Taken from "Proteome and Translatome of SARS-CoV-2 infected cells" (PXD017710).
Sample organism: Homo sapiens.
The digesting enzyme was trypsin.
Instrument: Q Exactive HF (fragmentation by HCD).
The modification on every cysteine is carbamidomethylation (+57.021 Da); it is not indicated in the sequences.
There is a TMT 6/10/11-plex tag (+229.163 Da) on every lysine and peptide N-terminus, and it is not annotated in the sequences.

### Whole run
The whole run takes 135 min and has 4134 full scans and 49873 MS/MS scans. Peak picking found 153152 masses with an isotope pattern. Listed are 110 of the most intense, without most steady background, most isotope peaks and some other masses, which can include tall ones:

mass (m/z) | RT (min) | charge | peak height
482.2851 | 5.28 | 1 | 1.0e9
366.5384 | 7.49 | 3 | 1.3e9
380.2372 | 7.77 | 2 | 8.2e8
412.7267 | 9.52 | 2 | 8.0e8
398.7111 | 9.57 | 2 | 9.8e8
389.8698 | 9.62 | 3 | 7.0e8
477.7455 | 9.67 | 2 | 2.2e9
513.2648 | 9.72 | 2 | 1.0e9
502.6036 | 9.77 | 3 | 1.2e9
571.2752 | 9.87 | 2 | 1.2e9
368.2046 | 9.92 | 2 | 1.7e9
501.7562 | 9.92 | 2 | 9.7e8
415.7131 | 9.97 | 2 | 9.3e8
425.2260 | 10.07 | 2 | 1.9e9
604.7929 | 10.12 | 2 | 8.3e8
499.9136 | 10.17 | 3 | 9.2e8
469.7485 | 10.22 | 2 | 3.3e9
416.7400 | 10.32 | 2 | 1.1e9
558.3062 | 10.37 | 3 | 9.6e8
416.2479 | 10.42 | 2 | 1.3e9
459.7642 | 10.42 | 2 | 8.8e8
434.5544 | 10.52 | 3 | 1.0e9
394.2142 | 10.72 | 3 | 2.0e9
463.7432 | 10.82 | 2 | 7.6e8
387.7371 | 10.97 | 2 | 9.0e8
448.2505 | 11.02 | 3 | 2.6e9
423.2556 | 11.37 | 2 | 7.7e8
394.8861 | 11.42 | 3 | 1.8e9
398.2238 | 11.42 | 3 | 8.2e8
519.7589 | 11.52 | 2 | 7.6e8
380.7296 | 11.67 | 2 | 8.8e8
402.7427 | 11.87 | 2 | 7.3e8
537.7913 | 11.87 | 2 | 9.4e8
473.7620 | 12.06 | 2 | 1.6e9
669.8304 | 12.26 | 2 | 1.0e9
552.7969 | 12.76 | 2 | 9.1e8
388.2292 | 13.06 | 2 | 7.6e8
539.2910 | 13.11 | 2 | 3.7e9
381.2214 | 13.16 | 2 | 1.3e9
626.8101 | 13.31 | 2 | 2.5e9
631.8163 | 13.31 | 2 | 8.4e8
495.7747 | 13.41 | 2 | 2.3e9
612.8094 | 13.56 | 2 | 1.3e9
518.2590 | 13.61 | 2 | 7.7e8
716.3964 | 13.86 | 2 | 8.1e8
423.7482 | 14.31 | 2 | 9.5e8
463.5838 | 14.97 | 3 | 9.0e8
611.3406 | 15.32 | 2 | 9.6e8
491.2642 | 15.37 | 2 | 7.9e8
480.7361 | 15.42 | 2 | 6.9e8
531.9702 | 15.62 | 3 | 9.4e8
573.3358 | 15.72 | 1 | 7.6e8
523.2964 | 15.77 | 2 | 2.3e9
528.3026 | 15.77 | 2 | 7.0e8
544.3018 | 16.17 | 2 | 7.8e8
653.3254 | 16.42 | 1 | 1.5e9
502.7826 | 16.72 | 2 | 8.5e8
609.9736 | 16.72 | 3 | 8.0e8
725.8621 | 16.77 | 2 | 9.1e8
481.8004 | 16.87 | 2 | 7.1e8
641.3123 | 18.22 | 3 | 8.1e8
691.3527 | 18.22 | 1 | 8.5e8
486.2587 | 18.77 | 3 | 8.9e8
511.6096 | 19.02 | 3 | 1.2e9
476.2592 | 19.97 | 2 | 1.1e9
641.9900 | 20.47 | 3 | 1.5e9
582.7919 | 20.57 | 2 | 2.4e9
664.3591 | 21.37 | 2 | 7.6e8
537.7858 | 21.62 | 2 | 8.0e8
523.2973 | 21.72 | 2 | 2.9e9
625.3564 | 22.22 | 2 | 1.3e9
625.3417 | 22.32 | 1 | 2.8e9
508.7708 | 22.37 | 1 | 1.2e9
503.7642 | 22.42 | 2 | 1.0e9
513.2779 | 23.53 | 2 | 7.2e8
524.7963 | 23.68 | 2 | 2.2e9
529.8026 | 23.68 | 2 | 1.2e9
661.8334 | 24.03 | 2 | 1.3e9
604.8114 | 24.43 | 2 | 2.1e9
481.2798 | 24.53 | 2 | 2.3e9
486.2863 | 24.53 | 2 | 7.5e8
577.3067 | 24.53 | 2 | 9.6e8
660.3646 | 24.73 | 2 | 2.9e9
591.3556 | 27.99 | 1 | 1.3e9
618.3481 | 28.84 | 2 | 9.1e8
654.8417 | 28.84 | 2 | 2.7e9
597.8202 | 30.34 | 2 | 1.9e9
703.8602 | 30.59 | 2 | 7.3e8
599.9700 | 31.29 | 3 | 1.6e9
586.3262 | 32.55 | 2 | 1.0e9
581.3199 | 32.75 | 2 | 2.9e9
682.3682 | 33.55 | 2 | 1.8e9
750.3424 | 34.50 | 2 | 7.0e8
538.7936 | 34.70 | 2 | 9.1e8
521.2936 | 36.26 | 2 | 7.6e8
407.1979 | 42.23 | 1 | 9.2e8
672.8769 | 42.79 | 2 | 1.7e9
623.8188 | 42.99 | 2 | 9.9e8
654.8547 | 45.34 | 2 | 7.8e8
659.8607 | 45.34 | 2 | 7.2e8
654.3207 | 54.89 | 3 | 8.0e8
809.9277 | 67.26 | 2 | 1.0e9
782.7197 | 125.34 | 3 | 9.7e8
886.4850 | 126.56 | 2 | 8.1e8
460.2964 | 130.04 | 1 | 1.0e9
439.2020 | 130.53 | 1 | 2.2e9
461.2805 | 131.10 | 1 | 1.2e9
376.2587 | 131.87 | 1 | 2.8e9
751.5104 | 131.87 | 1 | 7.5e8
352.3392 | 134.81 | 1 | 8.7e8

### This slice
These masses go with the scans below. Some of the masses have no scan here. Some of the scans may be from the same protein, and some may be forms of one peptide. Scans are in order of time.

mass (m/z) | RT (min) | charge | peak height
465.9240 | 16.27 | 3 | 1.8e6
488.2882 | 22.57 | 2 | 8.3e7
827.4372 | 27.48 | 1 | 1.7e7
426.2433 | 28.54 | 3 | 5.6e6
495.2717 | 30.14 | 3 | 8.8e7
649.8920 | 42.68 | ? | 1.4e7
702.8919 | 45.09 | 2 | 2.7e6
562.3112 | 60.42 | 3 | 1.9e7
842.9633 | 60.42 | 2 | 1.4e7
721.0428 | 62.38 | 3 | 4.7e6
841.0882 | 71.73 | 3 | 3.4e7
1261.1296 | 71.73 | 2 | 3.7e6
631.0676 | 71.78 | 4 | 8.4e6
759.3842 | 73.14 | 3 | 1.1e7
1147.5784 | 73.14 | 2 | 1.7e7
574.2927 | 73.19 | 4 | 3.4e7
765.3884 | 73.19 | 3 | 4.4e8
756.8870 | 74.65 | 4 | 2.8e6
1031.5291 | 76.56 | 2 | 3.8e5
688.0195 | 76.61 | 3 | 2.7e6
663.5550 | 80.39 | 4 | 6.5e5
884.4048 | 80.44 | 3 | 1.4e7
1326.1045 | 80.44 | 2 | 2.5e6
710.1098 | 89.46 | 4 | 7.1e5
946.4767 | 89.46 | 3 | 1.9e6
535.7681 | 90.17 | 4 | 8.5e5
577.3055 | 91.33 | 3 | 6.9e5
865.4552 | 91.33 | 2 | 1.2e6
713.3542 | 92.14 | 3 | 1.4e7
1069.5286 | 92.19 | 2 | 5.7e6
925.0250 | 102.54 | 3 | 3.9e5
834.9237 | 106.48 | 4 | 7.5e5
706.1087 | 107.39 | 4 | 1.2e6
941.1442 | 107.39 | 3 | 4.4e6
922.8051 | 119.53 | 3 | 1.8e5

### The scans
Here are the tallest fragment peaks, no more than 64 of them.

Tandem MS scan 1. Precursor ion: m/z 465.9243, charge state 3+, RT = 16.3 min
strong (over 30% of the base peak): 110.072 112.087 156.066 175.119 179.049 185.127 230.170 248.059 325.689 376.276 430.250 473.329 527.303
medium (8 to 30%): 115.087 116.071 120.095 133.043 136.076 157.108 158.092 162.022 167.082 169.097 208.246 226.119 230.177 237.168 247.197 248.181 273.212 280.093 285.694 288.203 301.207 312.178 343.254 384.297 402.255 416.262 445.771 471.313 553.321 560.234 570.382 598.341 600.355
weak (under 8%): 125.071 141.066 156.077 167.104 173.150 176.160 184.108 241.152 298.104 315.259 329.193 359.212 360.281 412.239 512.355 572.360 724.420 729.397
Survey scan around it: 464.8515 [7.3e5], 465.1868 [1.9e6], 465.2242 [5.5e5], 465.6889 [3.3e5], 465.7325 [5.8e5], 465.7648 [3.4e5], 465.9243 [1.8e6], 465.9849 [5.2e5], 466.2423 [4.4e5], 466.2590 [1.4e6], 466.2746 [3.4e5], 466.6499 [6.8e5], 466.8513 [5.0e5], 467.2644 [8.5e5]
Proposed peptide: LQEENHQLR (99%)
Ions assigned: y(1) +R (175.119), y(2) +L (288.203), y(3) +Q (416.262), y(4) +H (553.321), b(1) +L (343.254), b(2) +Q (471.313), b(3) +E (600.355), b(4) +E (729.397), y(1)-18 (157.108), y(1)-17 (158.092), a(1) (315.259), a(3) (572.360), imm H (110.072), imm R-17 (112.087), intact tag (230.170)

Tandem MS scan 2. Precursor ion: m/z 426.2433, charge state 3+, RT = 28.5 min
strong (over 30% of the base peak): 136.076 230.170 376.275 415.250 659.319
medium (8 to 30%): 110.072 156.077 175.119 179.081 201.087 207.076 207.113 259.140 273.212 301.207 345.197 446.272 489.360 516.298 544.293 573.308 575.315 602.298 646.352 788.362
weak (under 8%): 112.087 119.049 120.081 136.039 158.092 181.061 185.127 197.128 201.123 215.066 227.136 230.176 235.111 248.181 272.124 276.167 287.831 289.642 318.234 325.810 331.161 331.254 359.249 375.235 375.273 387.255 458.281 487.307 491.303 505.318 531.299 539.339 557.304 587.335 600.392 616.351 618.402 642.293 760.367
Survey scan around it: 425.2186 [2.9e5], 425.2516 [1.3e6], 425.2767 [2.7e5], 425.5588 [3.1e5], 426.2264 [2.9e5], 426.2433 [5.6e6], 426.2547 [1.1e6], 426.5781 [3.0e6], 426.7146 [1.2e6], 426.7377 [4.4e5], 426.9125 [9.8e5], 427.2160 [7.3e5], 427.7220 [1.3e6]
Proposed peptide: ANEDELK (70%) or ANEDEIK (25%)
Ions assigned for the leading candidate: y(1) +K (376.275), y(2) +L (489.360), y(3) +E (618.402), b(1) +A (301.207), b(2) +N (415.250), b(3) +E (544.293), b(4) +D (659.319), b(5) +E (788.362), y(1)-17 (359.249), y(3)-18 (600.392), b(4)-17 (642.293), a(1) (273.212), a(2) (387.255), a(3) (516.298), a(5) (760.367), intact tag (230.170)

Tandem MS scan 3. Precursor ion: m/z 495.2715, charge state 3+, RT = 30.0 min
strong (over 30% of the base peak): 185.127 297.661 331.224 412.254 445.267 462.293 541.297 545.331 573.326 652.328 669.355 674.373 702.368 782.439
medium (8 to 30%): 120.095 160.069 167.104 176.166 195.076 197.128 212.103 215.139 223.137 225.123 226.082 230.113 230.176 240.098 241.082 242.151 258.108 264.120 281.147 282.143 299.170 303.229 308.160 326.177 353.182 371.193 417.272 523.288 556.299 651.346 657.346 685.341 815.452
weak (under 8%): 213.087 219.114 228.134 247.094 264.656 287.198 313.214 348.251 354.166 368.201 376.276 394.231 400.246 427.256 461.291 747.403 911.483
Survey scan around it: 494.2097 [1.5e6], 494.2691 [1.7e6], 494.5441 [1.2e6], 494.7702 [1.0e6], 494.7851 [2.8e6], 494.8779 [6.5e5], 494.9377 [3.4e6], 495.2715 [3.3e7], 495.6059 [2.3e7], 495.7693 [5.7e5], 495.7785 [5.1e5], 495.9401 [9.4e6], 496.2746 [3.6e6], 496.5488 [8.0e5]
Proposed peptide: TNQVMSSMK (75%) or none of these (25%)
Ions assigned: y(1) +K (376.276), y(6) (911.483), b(1) +T (331.224), b(2) +N (445.267), b(3) +Q (573.326), b(2)-18 (427.256), b(3)-17 (556.299), a(1) (303.229), a(2) (417.272), a(3) (545.331)

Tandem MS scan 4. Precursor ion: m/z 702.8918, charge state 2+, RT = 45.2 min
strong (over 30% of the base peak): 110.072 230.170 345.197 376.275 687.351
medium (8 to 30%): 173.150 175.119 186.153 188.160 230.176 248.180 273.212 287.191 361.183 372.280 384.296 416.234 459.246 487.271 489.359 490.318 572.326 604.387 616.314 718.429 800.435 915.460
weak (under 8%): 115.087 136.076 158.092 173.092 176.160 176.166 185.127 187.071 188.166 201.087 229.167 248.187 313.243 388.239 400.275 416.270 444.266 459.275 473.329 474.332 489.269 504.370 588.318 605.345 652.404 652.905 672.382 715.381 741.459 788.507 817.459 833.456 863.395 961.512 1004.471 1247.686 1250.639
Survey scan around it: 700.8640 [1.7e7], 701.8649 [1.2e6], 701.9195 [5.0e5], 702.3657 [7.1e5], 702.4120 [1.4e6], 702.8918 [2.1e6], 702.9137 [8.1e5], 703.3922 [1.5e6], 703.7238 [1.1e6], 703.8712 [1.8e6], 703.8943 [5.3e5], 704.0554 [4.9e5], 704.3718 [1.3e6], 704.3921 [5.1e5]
Proposed peptide: DVQDLDGGK (99%)
Ions assigned: y(1) +K (376.275), y(3) +GG (490.318), y(4) +D (605.345), y(5) +L (718.429), y(6) +D (833.456), y(7) +Q (961.512), b(1) +D (345.197), b(2) +V (444.266), b(3) +Q (572.326), b(4) +D (687.351), b(5) +L (800.435), b(6) +D (915.460), y(4)-17 (588.318), a(2) (416.270), intact tag (230.170)

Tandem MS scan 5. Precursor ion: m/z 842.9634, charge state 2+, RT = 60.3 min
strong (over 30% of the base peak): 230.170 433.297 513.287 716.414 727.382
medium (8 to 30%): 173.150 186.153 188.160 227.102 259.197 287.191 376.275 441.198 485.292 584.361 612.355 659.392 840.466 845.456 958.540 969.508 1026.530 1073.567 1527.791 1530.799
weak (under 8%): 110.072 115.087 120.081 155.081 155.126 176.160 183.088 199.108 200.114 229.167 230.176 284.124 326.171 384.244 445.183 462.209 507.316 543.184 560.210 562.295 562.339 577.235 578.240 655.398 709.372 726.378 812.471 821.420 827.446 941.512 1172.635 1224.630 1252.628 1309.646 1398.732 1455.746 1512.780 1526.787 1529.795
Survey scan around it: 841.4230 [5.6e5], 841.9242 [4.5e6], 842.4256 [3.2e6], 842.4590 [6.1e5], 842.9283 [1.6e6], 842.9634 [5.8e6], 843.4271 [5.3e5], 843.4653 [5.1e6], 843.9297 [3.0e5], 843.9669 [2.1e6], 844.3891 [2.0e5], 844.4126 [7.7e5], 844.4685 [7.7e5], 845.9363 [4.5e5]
Proposed peptide: GPEVDIEGPEGK (99%)
Ions assigned: y(1) +K (376.275), y(2) +G (433.297), y(3) +E (562.339), y(4) +P (659.392), y(5) +G (716.414), y(6) +E (845.456), y(7) +I (958.540), y(8) +D (1073.567), y(9) +V (1172.635), y(11) +PE (1398.732), b(1) +G (287.191), b(2) +P (384.244), b(3) +E (513.287), b(4) +V (612.355), b(5) +D (727.382), b(6) +I (840.466), b(7) +E (969.508), b(8) +G (1026.530), b(10) +PE (1252.628), b(11) +G (1309.646), y(6)-18 (827.446), y(7)-17 (941.512), b(5)-18 (709.372), a(1) (259.197), a(3) (485.292), a(4) (584.361), a(6) (812.471), a(10) (1224.630), int(GP) (155.081), int(PE-28) (199.108), int(PE) (227.102), int(EGP) (284.124), int(PEV) (326.171), int(PEVD) (441.198), intact tag (230.170)

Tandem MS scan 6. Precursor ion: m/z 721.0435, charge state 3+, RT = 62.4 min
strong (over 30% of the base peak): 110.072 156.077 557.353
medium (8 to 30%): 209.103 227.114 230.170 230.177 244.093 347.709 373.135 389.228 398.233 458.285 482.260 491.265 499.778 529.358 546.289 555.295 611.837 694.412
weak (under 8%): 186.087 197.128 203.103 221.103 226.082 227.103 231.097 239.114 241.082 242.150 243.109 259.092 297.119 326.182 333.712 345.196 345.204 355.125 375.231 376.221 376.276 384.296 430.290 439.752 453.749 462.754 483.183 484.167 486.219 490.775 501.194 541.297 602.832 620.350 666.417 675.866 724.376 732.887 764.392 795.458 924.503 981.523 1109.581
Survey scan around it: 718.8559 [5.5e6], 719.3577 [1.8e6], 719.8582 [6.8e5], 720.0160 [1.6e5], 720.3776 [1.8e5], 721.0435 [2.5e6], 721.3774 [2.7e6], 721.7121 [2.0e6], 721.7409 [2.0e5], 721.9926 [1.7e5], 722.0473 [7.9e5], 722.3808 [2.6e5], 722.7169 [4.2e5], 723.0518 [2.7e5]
Proposed peptide: DLVHTEGQLQNEEIVAH (99%)
Ions assigned: y(1) +H (156.077), y(2) +A (227.114), y(3) +V (326.182), b(1) +D (345.196), b(2) +L (458.285), b(3) +V (557.353), b(4) +H (694.412), b(4)^2 (347.709), b(5) +T (795.458), b(5)^2 (398.233), b(6) +E (924.503), b(6)^2 (462.754), b(7) +G (981.523), b(7)^2 (491.265), b(8) +Q (1109.581), b(8)^2 (555.295), b(9)^2 +L (611.837), b(10)^2 +Q (675.866), b(11)^2 +N (732.887), y(2)-18 (209.103), b(5)-18^2 (389.228), b(6)-18^2 (453.749), b(7)-18^2 (482.260), b(8)-18^2 (546.289), b(9)-18^2 (602.832), b(11)-17^2 (724.376), a(2) (430.290), a(3) (529.358), a(4) (666.417), int(GQ) (186.087), int(TE-28) (203.103), int(HT-18) (221.103), int(NE-18) (226.082), int(TE) (231.097), int(HT) (239.114), int(EE-18) (241.082), int(QL) (242.150), int(QN) (243.109), int(NE) (244.093), int(EE) (259.092), int(NEE-18) (355.125), int(NEE) (373.135), int(NEEI) (486.219), int(QNEE) (501.194), imm H (110.072), intact tag (230.170)

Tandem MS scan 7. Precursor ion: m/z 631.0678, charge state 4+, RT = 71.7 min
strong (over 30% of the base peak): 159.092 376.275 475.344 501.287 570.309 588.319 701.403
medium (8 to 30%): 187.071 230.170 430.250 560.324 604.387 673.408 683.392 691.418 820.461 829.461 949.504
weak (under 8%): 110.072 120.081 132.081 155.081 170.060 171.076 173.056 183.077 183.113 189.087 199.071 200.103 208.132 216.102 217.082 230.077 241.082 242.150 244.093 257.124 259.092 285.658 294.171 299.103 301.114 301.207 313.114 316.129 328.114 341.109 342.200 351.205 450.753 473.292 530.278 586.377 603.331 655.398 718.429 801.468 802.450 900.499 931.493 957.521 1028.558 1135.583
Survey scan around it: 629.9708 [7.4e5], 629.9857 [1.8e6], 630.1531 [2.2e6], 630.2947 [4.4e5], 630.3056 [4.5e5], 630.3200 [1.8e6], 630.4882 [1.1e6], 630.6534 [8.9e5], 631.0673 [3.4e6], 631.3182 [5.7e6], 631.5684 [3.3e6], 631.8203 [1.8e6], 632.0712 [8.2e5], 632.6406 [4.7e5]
Proposed peptide: AEASIQAGAGDGEWEESEVK (99%)
Ions assigned: y(1) +K (376.275), y(2) +V (475.344), y(3) +E (604.387), y(4) +S (691.418), y(5) +E (820.461), y(6) +E (949.504), y(7) +W (1135.583), b(1) +A (301.207), b(2) +E (430.250), b(3) +A (501.287), b(4) +S (588.319), b(5) +I (701.403), b(6) +Q (829.461), b(7) +A (900.499), b(8) +G (957.521), b(9) +A (1028.558), y(3)-18 (586.377), y(4)-18 (673.408), y(5)-18 (802.450), y(6)-18 (931.493), b(4)-18 (570.309), b(5)-18 (683.392), a(3) (473.292), a(4) (560.324), a(6) (801.468), int(GD) (173.056), int(GE) (187.071), int(ES-28) (189.087), int(ES-18) (199.071), int(QA) (200.103), int(ES) (217.082), int(GDG) (230.077), int(EE-18) (241.082), int(IQ) (242.150), int(AGD) (244.093), int(QAG) (257.124), int(EE) (259.092), int(GAGD) (301.114), int(EW) (316.129), imm W (159.092), intact tag (230.170)

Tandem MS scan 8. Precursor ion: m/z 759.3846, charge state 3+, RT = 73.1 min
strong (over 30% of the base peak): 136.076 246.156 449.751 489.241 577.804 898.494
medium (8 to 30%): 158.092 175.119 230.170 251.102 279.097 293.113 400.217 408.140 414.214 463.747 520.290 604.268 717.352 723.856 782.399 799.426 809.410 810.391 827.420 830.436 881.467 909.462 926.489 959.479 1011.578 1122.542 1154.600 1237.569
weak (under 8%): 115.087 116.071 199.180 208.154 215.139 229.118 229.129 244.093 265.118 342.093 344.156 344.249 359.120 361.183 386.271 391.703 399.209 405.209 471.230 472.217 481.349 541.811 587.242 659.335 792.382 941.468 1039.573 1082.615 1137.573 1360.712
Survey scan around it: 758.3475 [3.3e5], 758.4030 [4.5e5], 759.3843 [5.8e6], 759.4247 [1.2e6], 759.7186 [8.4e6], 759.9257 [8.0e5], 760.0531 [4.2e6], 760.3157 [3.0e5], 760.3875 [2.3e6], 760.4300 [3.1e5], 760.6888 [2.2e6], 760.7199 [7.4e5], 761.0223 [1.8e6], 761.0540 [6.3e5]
Proposed peptide: RAED[-18.0106]GSVIDYELIDQDAR (60%) or RAEDGS[-18.0106]VIDYELIDQDAR (20%) or RAE[-18.0106]DGSVIDYELIDQDAR (10%) or none of these (10%)
Ions assigned for the leading candidate: y(1) +R (175.119), y(2) +A (246.156), y(3) +D (361.183), y(4) +Q (489.241), y(5) +D (604.268), y(6) +I (717.352), y(7) +L (830.436), y(8) +E (959.479), y(9) +Y (1122.542), y(10) +D (1237.569), b(1) +R (386.271), b(6) (827.420), b(6)^2 (414.214), b(7) +V (926.489), b(7)^2 (463.747), b(8) +I (1039.573), b(8)^2 (520.290), b(9) +D (1154.600), b(9)^2 (577.804), b(10)^2 +Y (659.335), b(11)^2 +E (723.856), y(1)-17 (158.092), y(2)-17 (229.129), y(3)-17 (344.156), y(4)-18 (471.230), y(4)-17 (472.217), y(5)-17 (587.242), y(8)-18 (941.468), b(6)-18 (809.410), b(6)-17 (810.391), b(6)-18^2 (405.209), b(7)-17 (909.462), b(9)-17 (1137.573), a(6) (799.426), a(7) (898.494), a(8) (1011.578), int(ID) (229.118), int(DQ) (244.093), int(DY-28) (251.102), int(YE-28) (265.118), int(DY) (279.097), int(YE) (293.113), int(DQD) (359.120), int(DYE) (408.140), imm Y (136.076), intact tag (230.170)

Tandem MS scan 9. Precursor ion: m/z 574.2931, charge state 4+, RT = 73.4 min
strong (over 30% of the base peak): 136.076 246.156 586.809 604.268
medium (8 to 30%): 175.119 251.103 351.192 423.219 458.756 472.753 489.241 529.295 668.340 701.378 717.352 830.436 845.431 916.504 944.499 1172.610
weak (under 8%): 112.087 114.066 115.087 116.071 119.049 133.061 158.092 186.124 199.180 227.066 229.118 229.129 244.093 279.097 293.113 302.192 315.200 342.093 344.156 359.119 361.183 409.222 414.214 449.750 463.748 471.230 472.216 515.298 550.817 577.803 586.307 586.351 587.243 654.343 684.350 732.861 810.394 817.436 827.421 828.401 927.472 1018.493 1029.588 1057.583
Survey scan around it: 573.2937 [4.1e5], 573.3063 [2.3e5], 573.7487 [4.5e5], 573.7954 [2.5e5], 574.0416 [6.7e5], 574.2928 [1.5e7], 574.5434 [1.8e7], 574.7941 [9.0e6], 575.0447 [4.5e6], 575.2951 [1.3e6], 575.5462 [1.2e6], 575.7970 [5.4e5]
Proposed peptide: RAEDGSVIDYELIDQDAR (99%)
Ions assigned: y(1) +R (175.119), y(2) +A (246.156), y(3) +D (361.183), y(4) +Q (489.241), y(5) +D (604.268), y(6) +I (717.352), y(7) +L (830.436), b(3) +RAE (586.351), b(4) +D (701.378), b(4)^2 (351.192), b(6) +GS (845.431), b(6)^2 (423.219), b(7) +V (944.499), b(7)^2 (472.753), b(8) +I (1057.583), b(8)^2 (529.295), b(9) +D (1172.610), b(9)^2 (586.809), b(10)^2 +Y (668.340), b(11)^2 +E (732.861), y(1)-17 (158.092), y(2)-17 (229.129), y(3)-17 (344.156), y(4)-18 (471.230), y(4)-17 (472.216), y(5)-17 (587.243), b(4)-17 (684.350), b(6)-18 (827.421), b(6)-17 (828.401), b(6)-18^2 (414.214), b(7)-17 (927.472), b(7)-18^2 (463.748), b(9)-18^2 (577.803), a(6) (817.436), a(7) (916.504), a(8) (1029.588), int(ID) (229.118), int(DQ) (244.093), int(DY-28) (251.103), int(DY) (279.097), int(YE) (293.113), int(DQD) (359.119), imm R-17 (112.087), imm Y (136.076)

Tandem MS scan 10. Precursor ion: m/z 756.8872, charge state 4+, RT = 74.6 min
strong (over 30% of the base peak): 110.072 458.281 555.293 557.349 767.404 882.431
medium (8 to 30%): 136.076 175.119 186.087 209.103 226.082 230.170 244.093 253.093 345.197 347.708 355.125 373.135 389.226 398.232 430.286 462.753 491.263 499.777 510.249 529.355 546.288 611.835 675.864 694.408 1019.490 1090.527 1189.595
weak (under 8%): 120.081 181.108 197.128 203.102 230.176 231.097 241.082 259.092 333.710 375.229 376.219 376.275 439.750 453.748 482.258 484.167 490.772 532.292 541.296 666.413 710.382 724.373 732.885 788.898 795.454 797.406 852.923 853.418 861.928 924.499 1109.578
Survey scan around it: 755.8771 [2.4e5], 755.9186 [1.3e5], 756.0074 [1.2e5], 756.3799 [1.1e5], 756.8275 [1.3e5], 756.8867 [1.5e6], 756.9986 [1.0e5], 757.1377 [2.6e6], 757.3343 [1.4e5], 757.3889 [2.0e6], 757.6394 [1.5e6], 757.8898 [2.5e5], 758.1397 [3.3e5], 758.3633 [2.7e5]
Relative to scan 6, this peptide measures about 863.41 Da heavier. Shared peaks include scan 6's b(6), b(6)^2, b(7)^2, b(8), b(8)^2, b(9)^2, b(10)^2 and b(11)^2. Shifted by that mass: that scan's y(1) to 1019.490 (y(9) here), y(2) to 1090.527 (y(10) here), y(3) to 1189.595 (y(11) here).
Proposed peptide: DLVHTEGQLQNEEIVAHDGSATYLR (99%)
Ions assigned: y(1) +R (175.119), y(6) (710.382), y(7) +G (767.404), y(8) +D (882.431), y(9) +H (1019.490), y(9)^2 (510.249), y(10) +A (1090.527), y(11) +V (1189.595), b(1) +D (345.197), b(2) +L (458.281), b(3) +V (557.349), b(4) +H (694.408), b(4)^2 (347.708), b(5) +T (795.454), b(5)^2 (398.232), b(6) +E (924.499), b(6)^2 (462.753), b(7)^2 +G (491.263), b(8) +Q (1109.578), b(8)^2 (555.293), b(9)^2 +L (611.835), b(10)^2 +Q (675.864), b(11)^2 +N (732.885), b(12)^2 +E (797.406), b(13)^2 +E (861.928), b(5)-18^2 (389.226), b(6)-18^2 (453.748), b(7)-18^2 (482.258), b(8)-18^2 (546.288), b(11)-17^2 (724.373), b(12)-17^2 (788.898), b(13)-18^2 (852.923), b(13)-17^2 (853.418), a(2) (430.286), a(3) (529.355), a(4) (666.413), int(AH-28) (181.108), int(GQ) (186.087), int(TE-28) (203.102), int(AH) (209.103), int(NE-18) (226.082), int(TE) (231.097), int(EE-18) (241.082), int(NE) (244.093), int(HD) (253.093), int(EE) (259.092), int(NEE-18) (355.125), int(NEE) (373.135), imm H (110.072), imm Y (136.076), intact tag (230.170)

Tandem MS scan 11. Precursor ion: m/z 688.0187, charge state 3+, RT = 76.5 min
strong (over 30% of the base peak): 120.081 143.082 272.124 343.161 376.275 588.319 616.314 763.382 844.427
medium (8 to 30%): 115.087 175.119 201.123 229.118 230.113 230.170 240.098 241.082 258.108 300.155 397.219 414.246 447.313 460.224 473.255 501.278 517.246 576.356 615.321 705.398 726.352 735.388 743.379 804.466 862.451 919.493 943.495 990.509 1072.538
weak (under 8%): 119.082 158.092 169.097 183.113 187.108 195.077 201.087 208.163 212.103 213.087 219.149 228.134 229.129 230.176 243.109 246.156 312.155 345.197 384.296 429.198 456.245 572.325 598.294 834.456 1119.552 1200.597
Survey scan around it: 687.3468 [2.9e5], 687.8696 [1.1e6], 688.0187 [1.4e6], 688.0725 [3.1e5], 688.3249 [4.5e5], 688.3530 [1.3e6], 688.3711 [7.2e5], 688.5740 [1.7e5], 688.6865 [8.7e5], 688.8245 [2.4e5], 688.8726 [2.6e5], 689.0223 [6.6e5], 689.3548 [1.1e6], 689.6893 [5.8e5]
Proposed peptide: DDGVFVQEVTQNSPAAR (99%)
Ions assigned: y(1) +R (175.119), y(2) +A (246.156), y(4) +PA (414.246), y(5) +S (501.278), y(6) +N (615.321), y(7) +Q (743.379), y(8) +T (844.427), y(9) +V (943.495), y(10) +E (1072.538), y(11) +Q (1200.597), b(1) +D (345.197), b(2) +D (460.224), b(3) +G (517.246), b(4) +V (616.314), b(5) +F (763.382), b(6) +V (862.451), b(7) +Q (990.509), b(8) +E (1119.552), y(1)-17 (158.092), y(2)-17 (229.129), y(4)-17 (397.219), y(7)-17 (726.352), a(4) (588.319), a(5) (735.388), a(6) (834.456), int(AA-28) (115.087), int(AA) (143.082), int(PA) (169.097), int(VT-18) (183.113), int(VT) (201.123), int(TQ-18) (212.103), int(VQ) (228.134), int(EV) (229.118), int(TQ) (230.113), int(QE-18) (240.098), int(QN) (243.109), int(QE) (258.108), int(DGV) (272.124), int(VQEV) (456.245), imm F (120.081), intact tag (230.170)

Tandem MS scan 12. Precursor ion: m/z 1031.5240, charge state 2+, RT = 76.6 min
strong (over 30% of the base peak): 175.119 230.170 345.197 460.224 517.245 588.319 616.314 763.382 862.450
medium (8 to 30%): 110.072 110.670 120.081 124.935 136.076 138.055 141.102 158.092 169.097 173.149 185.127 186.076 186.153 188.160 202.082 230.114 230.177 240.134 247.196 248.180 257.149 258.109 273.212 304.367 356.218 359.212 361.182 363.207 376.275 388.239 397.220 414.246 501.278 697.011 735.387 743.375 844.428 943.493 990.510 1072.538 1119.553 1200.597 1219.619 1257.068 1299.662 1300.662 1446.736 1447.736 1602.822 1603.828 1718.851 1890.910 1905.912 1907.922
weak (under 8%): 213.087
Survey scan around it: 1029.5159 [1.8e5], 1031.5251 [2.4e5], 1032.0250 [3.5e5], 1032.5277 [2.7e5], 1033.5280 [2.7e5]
The same neutral mass as scan 11, in a different charge state and at about the same time. Recurring here: that scan's y(1), y(4), y(5), y(7), y(8), y(9), y(10) and y(11).
Proposed peptide: DDGVFVQEVTQNSPAAR (99%)
Ions assigned: y(1) +R (175.119), y(4) +PAA (414.246), y(5) +S (501.278), y(7) +QN (743.375), y(8) +T (844.428), y(9) +V (943.493), y(10) +E (1072.538), y(11) +Q (1200.597), y(12) +V (1299.662), y(13) +F (1446.736), y(15) +GV (1602.822), b(1) +D (345.197), b(2) +D (460.224), b(3) +G (517.245), b(4) +V (616.314), b(5) +F (763.382), b(6) +V (862.450), b(7) +Q (990.510), b(8) +E (1119.553), b(11) +VTQ (1447.736), y(1)-17 (158.092), y(4)-17 (397.220), a(4) (588.319), a(5) (735.387), int(PA-28) (141.102), int(PA) (169.097), int(NS) (202.082), int(TQ) (230.114), int(PAA) (240.134), int(QE) (258.109), imm F (120.081), intact tag (230.170), y(12) iso1 (1300.662), y(15) iso1 (1603.828)

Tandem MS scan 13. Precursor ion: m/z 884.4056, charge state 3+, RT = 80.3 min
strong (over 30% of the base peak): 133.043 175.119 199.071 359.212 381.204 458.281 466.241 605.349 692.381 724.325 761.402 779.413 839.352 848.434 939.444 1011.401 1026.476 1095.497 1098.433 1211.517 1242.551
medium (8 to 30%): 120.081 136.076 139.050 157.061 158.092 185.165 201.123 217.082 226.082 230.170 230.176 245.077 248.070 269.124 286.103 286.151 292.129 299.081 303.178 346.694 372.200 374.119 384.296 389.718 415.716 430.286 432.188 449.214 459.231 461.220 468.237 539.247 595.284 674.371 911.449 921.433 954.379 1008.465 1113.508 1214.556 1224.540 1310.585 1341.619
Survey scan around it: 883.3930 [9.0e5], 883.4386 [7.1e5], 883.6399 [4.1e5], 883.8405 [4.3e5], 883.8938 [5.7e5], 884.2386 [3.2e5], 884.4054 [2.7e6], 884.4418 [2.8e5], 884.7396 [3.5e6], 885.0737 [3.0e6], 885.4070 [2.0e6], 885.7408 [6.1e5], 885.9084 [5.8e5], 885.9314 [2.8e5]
Proposed peptide: EVFSSCSSEVVLSGDDEEYQR (99%)
Ions assigned: y(1) +R (175.119), y(2) +Q (303.178), y(3) +Y (466.241), y(4) +E (595.284), y(5) +E (724.325), y(6) +D (839.352), y(7) +D (954.379), y(8) +G (1011.401), y(9) +S (1098.433), y(10) +L (1211.517), y(11) +V (1310.585), b(1) +E (359.212), b(2) +V (458.281), b(3) +F (605.349), b(4) +S (692.381), b(5) +S (779.413), b(6) +C (939.444), b(7) +S (1026.476), b(8) +S (1113.508), b(9) +E (1242.551), b(10) +V (1341.619), y(1)-17 (158.092), y(2)-17 (286.151), y(3)-17 (449.214), b(4)-18 (674.371), b(5)-18 (761.402), b(6)-18 (921.433), b(7)-18 (1008.465), b(8)-18 (1095.497), b(9)-18 (1224.540), a(2) (430.286), a(6) (911.449), a(9) (1214.556), int(SE-18) (199.071), int(LS) (201.123), int(SE) (217.082), int(DE) (245.077), int(SC) (248.070), int(YQ) (292.129), int(DEE) (374.119), imm F (120.081), imm C(cam) (133.043), imm Y (136.076), intact tag (230.170)

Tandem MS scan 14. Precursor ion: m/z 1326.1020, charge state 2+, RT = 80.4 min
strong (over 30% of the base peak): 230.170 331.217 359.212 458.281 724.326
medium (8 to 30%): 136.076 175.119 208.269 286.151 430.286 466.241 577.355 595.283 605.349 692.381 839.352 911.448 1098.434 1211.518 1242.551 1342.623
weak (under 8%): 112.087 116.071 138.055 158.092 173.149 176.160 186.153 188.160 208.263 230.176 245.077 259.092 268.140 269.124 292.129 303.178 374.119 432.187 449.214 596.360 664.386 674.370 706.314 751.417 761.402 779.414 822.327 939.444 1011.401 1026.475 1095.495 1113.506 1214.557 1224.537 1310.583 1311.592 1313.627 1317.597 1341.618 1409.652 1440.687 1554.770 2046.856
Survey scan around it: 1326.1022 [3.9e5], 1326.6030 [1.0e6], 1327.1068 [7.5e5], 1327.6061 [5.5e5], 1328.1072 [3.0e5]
Same neutral mass as scan 13, in a different charge state and at about the same time. Shared peaks include that scan's y(3), y(4), y(5), y(6), y(8), y(9), y(10) and y(11).
Proposed peptide: EVFSSCSSEVVLSGDDEEYQR (99%)
Ions assigned: y(1) +R (175.119), y(2) +Q (303.178), y(3) +Y (466.241), y(4) +E (595.283), y(5) +E (724.326), y(6) +D (839.352), y(8) +GD (1011.401), y(9) +S (1098.434), y(10) +L (1211.518), y(11) +V (1310.583), y(12) +V (1409.652), y(18) (2046.856), b(1) +E (359.212), b(2) +V (458.281), b(3) +F (605.349), b(4) +S (692.381), b(5) +S (779.414), b(6) +C (939.444), b(7) +S (1026.475), b(8) +S (1113.506), b(9) +E (1242.551), b(10) +V (1341.618), b(11) +V (1440.687), y(1)-17 (158.092), y(2)-17 (286.151), y(3)-17 (449.214), y(5)-18 (706.314), y(6)-17 (822.327), b(4)-18 (674.370), b(5)-18 (761.402), b(8)-18 (1095.495), b(9)-18 (1224.537), a(1) (331.217), a(2) (430.286), a(3) (577.355), a(4) (664.386), a(5) (751.417), a(6) (911.448), a(9) (1214.557), a(10) (1313.627), p-17^2 (1317.597), int(DE) (245.077), int(EE) (259.092), int(YQ) (292.129), int(DEE) (374.119), imm R-17 (112.087), imm Y (136.076), intact tag (230.170), y(11) iso1 (1311.592), b(10) iso1 (1342.623)

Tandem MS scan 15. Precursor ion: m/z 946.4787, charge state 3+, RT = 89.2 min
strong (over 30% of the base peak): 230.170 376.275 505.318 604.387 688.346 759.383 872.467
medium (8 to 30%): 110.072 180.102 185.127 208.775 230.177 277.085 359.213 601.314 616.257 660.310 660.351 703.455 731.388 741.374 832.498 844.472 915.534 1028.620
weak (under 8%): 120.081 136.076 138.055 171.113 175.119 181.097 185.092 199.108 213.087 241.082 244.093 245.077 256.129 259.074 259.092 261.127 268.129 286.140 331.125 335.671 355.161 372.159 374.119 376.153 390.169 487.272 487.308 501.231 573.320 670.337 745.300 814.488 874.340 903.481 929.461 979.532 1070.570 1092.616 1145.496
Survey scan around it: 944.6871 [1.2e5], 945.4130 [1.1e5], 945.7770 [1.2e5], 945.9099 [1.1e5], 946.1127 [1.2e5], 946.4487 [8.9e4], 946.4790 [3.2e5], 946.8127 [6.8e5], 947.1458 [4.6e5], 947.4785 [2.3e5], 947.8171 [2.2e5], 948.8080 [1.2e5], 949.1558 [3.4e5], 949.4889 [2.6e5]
Proposed peptide: EQNSALPTSSQDEELM[+15.9949]EVVEK (99%)
Ions assigned: y(1) +K (376.275), y(2) +E (505.318), y(3) +V (604.387), y(4) +V (703.455), y(5) +E (832.498), y(6) +M[+15.9949] (979.532), y(7) +L (1092.616), b(1) +E (359.213), b(2) +Q (487.272), b(3) +N (601.314), b(4) +S (688.346), b(5) +A (759.383), b(6) +L (872.467), b(8) +PT (1070.570), y(2)-18 (487.308), y(5)-18 (814.488), y(6)-64 (915.534), y(7)-64 (1028.620), b(4)-18 (670.337), b(5)-18 (741.374), a(3) (573.320), a(4) (660.351), a(5) (731.388), a(6) (844.472), int(PT-28) (171.113), int(PT-18) (181.097), int(AL) (185.127), int(PT) (199.108), int(EE-18) (241.082), int(QD) (244.093), int(DE) (245.077), int(M[+15.9949]E-18) (259.074), int(EE) (259.092), int(LM[+15.9949]) (261.127), int(PTS-18) (268.129), int(M[+15.9949]E) (277.085), int(PTS) (286.140), int(SQD) (331.125), int(ELM[+15.9949]-18) (372.159), int(DEE) (374.119), int(M[+15.9949]EV) (376.153), int(ELM[+15.9949]) (390.169), int(PTSSQ) (501.231), int(PTSSQD) (616.257), intact tag (230.170)

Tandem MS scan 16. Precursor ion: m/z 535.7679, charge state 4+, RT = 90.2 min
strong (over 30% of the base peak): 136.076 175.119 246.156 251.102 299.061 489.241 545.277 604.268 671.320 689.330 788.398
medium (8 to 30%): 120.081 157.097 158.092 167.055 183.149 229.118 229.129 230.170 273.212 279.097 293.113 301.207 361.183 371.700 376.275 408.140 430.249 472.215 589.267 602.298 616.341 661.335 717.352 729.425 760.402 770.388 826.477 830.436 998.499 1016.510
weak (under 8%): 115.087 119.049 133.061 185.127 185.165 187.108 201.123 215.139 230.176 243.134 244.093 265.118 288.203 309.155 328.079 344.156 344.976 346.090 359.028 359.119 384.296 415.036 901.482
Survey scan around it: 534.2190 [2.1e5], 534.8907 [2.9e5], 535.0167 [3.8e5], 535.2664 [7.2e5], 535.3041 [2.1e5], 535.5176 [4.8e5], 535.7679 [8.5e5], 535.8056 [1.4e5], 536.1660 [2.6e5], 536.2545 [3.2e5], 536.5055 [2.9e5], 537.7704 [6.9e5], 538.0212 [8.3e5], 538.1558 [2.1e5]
Proposed peptide: AEDGSVIDYELIDQDAR via the M+2 peak (99%)
Ions assigned: y(1) +R (175.119), y(2) +A (246.156), y(3) +D (361.183), y(4) +Q (489.241), y(5) +D (604.268), y(6) +I (717.352), y(7) +L (830.436), b(1) +A (301.207), b(2) +E (430.249), b(3) +D (545.277), b(4) +G (602.298), b(5) +S (689.330), b(6) +V (788.398), b(7) +I (901.482), b(8) +D (1016.510), y(1)-17 (158.092), y(2)-17 (229.129), y(3)-17 (344.156), y(4)-17 (472.215), b(5)-18 (671.320), b(6)-18 (770.388), b(8)-18 (998.499), a(1) (273.212), a(5) (661.335), a(6) (760.402), int(SV) (187.108), int(ID-28) (201.123), int(EL-28) (215.139), int(ID) (229.118), int(EL) (243.134), int(DQ) (244.093), int(DY-28) (251.102), int(YE-28) (265.118), int(DY) (279.097), int(YE) (293.113), int(DQD) (359.119), int(DYE) (408.140), imm Y (136.076), intact tag (230.170)

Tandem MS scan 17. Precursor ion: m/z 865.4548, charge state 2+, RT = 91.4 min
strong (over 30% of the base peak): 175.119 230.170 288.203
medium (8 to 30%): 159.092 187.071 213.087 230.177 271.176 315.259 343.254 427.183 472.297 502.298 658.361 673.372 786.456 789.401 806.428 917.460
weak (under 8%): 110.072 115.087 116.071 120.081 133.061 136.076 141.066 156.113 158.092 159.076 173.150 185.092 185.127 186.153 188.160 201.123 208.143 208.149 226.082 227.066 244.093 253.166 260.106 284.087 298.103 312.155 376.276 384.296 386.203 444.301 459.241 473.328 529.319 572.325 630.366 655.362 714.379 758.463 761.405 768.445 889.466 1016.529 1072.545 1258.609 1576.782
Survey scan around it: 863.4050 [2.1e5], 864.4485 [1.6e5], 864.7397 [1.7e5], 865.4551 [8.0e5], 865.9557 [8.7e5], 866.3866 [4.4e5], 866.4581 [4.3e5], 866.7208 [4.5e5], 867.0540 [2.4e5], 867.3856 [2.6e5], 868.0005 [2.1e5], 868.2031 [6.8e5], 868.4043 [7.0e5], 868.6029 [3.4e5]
Proposed peptide: IEGEMQVPDVDIR (99%)
Ions assigned: y(1) +R (175.119), y(2) +I (288.203), y(4) +VD (502.298), y(6) +PD (714.379), y(9) +MQV (1072.545), y(11) +GE (1258.609), b(1) +I (343.254), b(2) +E (472.297), b(3) +G (529.319), b(4) +E (658.361), b(5) +M (789.401), b(6) +Q (917.460), b(7) +V (1016.529), y(1)-17 (158.092), y(2)-17 (271.176), y(3)-17 (386.203), a(1) (315.259), a(2) (444.301), a(4) (630.366), a(5) (761.405), a(6) (889.466), int(EG-28) (159.076), int(PD-28) (185.092), int(EG) (187.071), int(PD) (213.087), int(MQ) (260.106), int(VPD) (312.155), int(PDVD) (427.183), intact tag (230.170)

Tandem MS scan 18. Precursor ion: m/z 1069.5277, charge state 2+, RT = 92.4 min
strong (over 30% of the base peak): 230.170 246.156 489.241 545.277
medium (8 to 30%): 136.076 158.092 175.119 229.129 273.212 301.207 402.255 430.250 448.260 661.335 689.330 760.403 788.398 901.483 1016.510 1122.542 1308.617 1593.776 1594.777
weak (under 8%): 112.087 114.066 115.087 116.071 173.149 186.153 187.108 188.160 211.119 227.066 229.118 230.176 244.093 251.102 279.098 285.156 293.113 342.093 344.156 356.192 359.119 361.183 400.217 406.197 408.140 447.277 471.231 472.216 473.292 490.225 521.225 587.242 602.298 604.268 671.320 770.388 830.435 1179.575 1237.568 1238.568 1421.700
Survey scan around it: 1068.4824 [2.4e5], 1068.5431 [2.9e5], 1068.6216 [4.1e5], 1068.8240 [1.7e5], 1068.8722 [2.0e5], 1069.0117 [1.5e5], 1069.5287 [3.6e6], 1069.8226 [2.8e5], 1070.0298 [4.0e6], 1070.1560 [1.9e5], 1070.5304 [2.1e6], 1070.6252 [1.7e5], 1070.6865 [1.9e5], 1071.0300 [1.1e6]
Compared with scan 9, the neutral mass is about 156.10 Da lighter. The peaks in common include that scan's y(1), y(2), y(3), y(4), y(5) and y(7). Moved by the same mass: scan 9's b(3) to 430.250 (b(2) here), b(4) to 545.277 (b(3) here), b(6) to 689.330 (b(5) here), b(7) to 788.398 (b(6) here), b(8) to 901.483 (b(7) here).
Proposed peptide: AEDGSVIDYELIDQDAR (99%)
Ions assigned: y(1) +R (175.119), y(2) +A (246.156), y(3) +D (361.183), y(4) +Q (489.241), y(5) +D (604.268), y(7) +LI (830.435), y(9) +YE (1122.542), y(10) +D (1237.568), y(14) (1593.776), b(1) +A (301.207), b(2) +E (430.250), b(3) +D (545.277), b(4) +G (602.298), b(5) +S (689.330), b(6) +V (788.398), b(7) +I (901.483), b(8) +D (1016.510), b(9) +Y (1179.575), b(10) +E (1308.617), b(11) +L (1421.700), y(1)-17 (158.092), y(2)-17 (229.129), y(3)-17 (344.156), y(4)-18 (471.231), y(4)-17 (472.216), y(5)-17 (587.242), b(5)-18 (671.320), b(6)-18 (770.388), a(1) (273.212), a(2) (402.255), a(5) (661.335), a(6) (760.403), int(SV) (187.108), int(ID) (229.118), int(DQ) (244.093), int(DY-28) (251.102), int(DY) (279.098), int(YE) (293.113), int(DQD) (359.119), int(YEL) (406.197), int(DYE) (408.140), int(IDYE) (521.225), imm R-17 (112.087), imm Y (136.076), intact tag (230.170), y(10) iso1 (1238.568), y(14) iso1 (1594.777)

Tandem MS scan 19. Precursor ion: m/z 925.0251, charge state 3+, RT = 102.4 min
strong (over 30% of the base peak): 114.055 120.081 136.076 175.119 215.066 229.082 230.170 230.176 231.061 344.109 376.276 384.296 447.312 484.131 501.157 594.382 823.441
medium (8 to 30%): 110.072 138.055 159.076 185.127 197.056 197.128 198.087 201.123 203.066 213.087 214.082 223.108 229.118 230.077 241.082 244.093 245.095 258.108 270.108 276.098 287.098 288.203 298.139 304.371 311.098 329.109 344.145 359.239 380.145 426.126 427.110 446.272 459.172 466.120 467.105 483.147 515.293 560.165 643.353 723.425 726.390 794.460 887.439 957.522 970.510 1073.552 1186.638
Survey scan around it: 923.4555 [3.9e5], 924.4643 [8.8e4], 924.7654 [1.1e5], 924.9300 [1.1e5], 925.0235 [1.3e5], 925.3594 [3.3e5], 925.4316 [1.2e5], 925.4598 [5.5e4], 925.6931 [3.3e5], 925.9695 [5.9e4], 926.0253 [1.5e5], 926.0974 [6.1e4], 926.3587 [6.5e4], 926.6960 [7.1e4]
Proposed peptide: not identified

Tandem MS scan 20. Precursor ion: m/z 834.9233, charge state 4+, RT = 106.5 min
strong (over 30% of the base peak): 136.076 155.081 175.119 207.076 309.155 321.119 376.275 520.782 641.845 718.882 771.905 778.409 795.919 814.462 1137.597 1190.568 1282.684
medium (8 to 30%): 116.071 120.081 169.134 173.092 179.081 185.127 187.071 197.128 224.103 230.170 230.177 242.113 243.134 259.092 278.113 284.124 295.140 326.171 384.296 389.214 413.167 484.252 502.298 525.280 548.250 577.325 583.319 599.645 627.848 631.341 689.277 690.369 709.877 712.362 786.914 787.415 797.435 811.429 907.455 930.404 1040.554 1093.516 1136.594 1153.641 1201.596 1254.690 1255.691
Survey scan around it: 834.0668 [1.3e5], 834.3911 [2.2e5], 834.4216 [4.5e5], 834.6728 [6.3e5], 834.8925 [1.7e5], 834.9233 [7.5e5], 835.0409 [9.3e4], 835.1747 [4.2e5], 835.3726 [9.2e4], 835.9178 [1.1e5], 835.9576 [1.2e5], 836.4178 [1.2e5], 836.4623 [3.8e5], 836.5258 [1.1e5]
Proposed peptide: GRELEPELEPGPGPGSALEPGEEFEIVDR via the M+2 peak (99%)
Ions assigned: y(1) +R (175.119), y(3) +VD (389.214), y(4) +I (502.298), y(5) +E (631.341), y(6) +F (778.409), y(7) +E (907.455), y(9) +GE (1093.516), y(10) +P (1190.568), b(5) (814.462), b(7) +PE (1040.554), b(7)^2 (520.782), b(8) +L (1153.641), b(8)^2 (577.325), b(9) +E (1282.684), b(9)^2 (641.845), b(10)^2 +P (690.369), b(11)^2 +G (718.882), b(13)^2 +PG (795.919), b(5)-17 (797.435), b(11)-18^2 (709.877), b(13)-18^2 (786.914), a(9) (1254.690), int(PG) (155.081), int(AL) (185.127), int(GE) (187.071), int(PGS-18) (224.103), int(PGS) (242.113), int(EL) (243.134), int(EE) (259.092), int(EPG) (284.124), int(PGPG) (309.155), int(EPGE) (413.167), int(PGEEFE) (689.277), imm F (120.081), intact tag (230.170), b(13)-18^2 iso1 (787.415), a(9) iso1 (1255.691)

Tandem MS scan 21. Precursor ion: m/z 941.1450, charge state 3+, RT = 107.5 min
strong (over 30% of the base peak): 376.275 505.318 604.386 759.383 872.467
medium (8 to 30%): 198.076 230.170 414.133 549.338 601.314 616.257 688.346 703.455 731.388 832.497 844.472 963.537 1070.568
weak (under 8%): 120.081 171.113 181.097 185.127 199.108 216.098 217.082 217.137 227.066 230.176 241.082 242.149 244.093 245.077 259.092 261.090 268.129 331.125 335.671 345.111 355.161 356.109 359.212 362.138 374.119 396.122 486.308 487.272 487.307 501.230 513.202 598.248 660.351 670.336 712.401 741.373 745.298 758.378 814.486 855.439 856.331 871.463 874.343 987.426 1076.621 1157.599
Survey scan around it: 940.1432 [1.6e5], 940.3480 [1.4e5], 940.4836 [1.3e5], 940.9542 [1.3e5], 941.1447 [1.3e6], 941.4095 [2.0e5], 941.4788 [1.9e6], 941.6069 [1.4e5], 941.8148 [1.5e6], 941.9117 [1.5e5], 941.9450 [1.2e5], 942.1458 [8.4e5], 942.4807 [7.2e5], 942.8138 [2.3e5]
Compared with scan 15, the neutral mass is about 16.00 Da lighter. Recurring here: that scan's b(5), b(6), b(8), y(1), y(2), y(3), y(4) and y(5). Moved by the same mass: that scan's y(6) to 963.537, y(7) to 1076.621.
Proposed peptide: EQNSALPTSSQDEELMEVVEK (99%)
Ions assigned: y(1) +K (376.275), y(2) +E (505.318), y(3) +V (604.386), y(4) +V (703.455), y(5) +E (832.497), y(6) +M (963.537), y(7) +L (1076.621), b(1) +E (359.212), b(2) +Q (487.272), b(3) +N (601.314), b(4) +S (688.346), b(5) +A (759.383), b(6) +L (872.467), b(8) +PT (1070.568), b(9) +S (1157.599), y(2)-18 (487.307), y(5)-18 (814.486), b(4)-18 (670.336), b(5)-18 (741.373), b(6)-17 (855.439), a(4) (660.351), a(5) (731.388), a(6) (844.472), int(PT-28) (171.113), int(PT-18) (181.097), int(AL) (185.127), int(PT) (199.108), int(SQ) (216.098), int(DE-28) (217.082), int(DE-18) (227.066), int(EE-18) (241.082), int(QD) (244.093), int(DE) (245.077), int(EE) (259.092), int(ME) (261.090), int(SQD) (331.125), int(DEE-18) (356.109), int(DEE) (374.119), int(PTSSQ) (501.230), int(PTSSQD) (616.257), intact tag (230.170)

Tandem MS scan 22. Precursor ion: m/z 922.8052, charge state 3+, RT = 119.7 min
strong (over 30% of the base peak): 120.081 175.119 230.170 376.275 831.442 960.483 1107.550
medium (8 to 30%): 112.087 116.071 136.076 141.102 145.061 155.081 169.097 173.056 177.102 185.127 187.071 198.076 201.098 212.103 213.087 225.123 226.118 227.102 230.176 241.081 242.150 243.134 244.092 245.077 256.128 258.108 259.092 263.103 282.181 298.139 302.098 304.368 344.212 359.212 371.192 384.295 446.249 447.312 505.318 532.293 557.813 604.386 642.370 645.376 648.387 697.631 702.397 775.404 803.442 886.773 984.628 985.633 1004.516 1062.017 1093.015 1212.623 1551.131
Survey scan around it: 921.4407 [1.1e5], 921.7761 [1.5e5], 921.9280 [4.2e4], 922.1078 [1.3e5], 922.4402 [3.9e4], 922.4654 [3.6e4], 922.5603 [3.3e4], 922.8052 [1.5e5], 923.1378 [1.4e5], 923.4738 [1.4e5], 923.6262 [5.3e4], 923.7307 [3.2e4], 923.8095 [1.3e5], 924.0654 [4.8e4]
Proposed peptide: NTSIGEEFISTEDVELEEAIRR (90%)
Ions assigned: y(1) +R (175.119), y(9)^2 (557.813), b(1) +N (344.212), b(3) +TS (532.293), b(4) +I (645.376), b(5) +G (702.397), b(6) +E (831.442), b(7) +E (960.483), b(8) +F (1107.550), y(10)-17 (1212.623), a(6) (803.442), imm R-17 (112.087), imm F (120.081), intact tag (230.170)

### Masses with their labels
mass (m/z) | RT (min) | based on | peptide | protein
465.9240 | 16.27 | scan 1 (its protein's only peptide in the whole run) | LQEENHQLR | RUFY2 (rests on one peptide)
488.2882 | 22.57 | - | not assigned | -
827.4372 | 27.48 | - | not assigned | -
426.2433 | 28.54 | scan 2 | ANEDELK (I or L uncertain) | PSMD6 (or a close relative)
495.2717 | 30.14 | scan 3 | TNQVMSSMK (uncertain) | RUFY1, if the peptide is right
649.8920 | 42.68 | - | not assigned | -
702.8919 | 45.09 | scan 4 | DVQDLDGGK | RUFY1
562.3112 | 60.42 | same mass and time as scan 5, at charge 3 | GPEVDIEGPEGK | AHNAK
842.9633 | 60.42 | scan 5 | GPEVDIEGPEGK | AHNAK
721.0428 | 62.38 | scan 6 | DLVHTEGQLQNEEIVAH | IFT25
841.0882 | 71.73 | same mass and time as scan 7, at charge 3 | AEASIQAGAGDGEWEESEVK | AHNAK
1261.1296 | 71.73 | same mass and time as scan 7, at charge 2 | AEASIQAGAGDGEWEESEVK | AHNAK
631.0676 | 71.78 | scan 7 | AEASIQAGAGDGEWEESEVK | AHNAK
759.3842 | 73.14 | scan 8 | RAED[-18.0106]GSVIDYELIDQDAR (site uncertain) | ANXA2
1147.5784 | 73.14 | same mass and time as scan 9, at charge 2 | RAEDGSVIDYELIDQDAR | ANXA2
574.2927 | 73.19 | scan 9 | RAEDGSVIDYELIDQDAR | ANXA2
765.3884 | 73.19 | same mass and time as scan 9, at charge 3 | RAEDGSVIDYELIDQDAR | ANXA2
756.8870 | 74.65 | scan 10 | DLVHTEGQLQNEEIVAHDGSATYLR | IFT25
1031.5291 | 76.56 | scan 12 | DDGVFVQEVTQNSPAAR | AHNAK
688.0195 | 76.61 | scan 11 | DDGVFVQEVTQNSPAAR | AHNAK
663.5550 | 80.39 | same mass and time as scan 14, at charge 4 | EVFSSCSSEVVLSGDDEEYQR | AHNAK
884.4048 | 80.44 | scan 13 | EVFSSCSSEVVLSGDDEEYQR | AHNAK
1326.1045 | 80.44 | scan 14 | EVFSSCSSEVVLSGDDEEYQR | AHNAK
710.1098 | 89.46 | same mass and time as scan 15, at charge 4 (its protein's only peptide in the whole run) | EQNSALPTSSQDEELM[+15.9949]EVVEK | SRRM2 (rests on one peptide)
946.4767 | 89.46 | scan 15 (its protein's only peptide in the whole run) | EQNSALPTSSQDEELM[+15.9949]EVVEK | SRRM2 (rests on one peptide)
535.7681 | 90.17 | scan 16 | AEDGSVIDYELIDQDAR via the M+2 peak | ANXA2
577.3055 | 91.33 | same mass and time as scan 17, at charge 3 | IEGEMQVPDVDIR | AHNAK
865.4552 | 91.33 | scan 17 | IEGEMQVPDVDIR | AHNAK
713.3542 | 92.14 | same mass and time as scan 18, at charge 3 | AEDGSVIDYELIDQDAR | ANXA2
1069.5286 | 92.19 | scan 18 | AEDGSVIDYELIDQDAR | ANXA2
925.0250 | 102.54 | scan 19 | not assigned | -
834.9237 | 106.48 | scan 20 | GRELEPELEPGPGPGSALEPGEEFEIVDR via the M+2 peak | RUFY1
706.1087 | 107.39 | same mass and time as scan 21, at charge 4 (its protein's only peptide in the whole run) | EQNSALPTSSQDEELMEVVEK | SRRM2 (rests on one peptide)
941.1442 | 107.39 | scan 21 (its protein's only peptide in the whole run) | EQNSALPTSSQDEELMEVVEK | SRRM2 (rests on one peptide)
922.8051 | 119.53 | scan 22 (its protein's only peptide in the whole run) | NTSIGEEFISTEDVELEEAIRR | ZNF451 (rests on one peptide)

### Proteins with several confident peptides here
- Scans 4 and 20: 2 peptides of RUN and FYVE domain-containing protein 1 (RUFY1, Q96T51). These scans cover residues 13-41 and 288-296 of its 708 residues. Scan 3 may belong here too.
- Scans 5, 7, 11, 12, 13, 14 and 17: 5 peptides of Neuroblast differentiation-associated protein AHNAK (AHNAK, Q09666). These scans cover residues 29-45, 103-123, 1092-1104, 4490-4501 and 5687-5706 of its 5890 residues.
- Scans 6 and 10: 2 peptides of Intraflagellar transport protein 25 homolog (IFT25, Q9Y547). These scans cover residues 92-116 of its 144 residues.
- Scans 8, 9, 16 and 18: 2 peptides of Annexin A2 (ANXA2, P07355). These scans cover residues 179-196 of its 339 residues.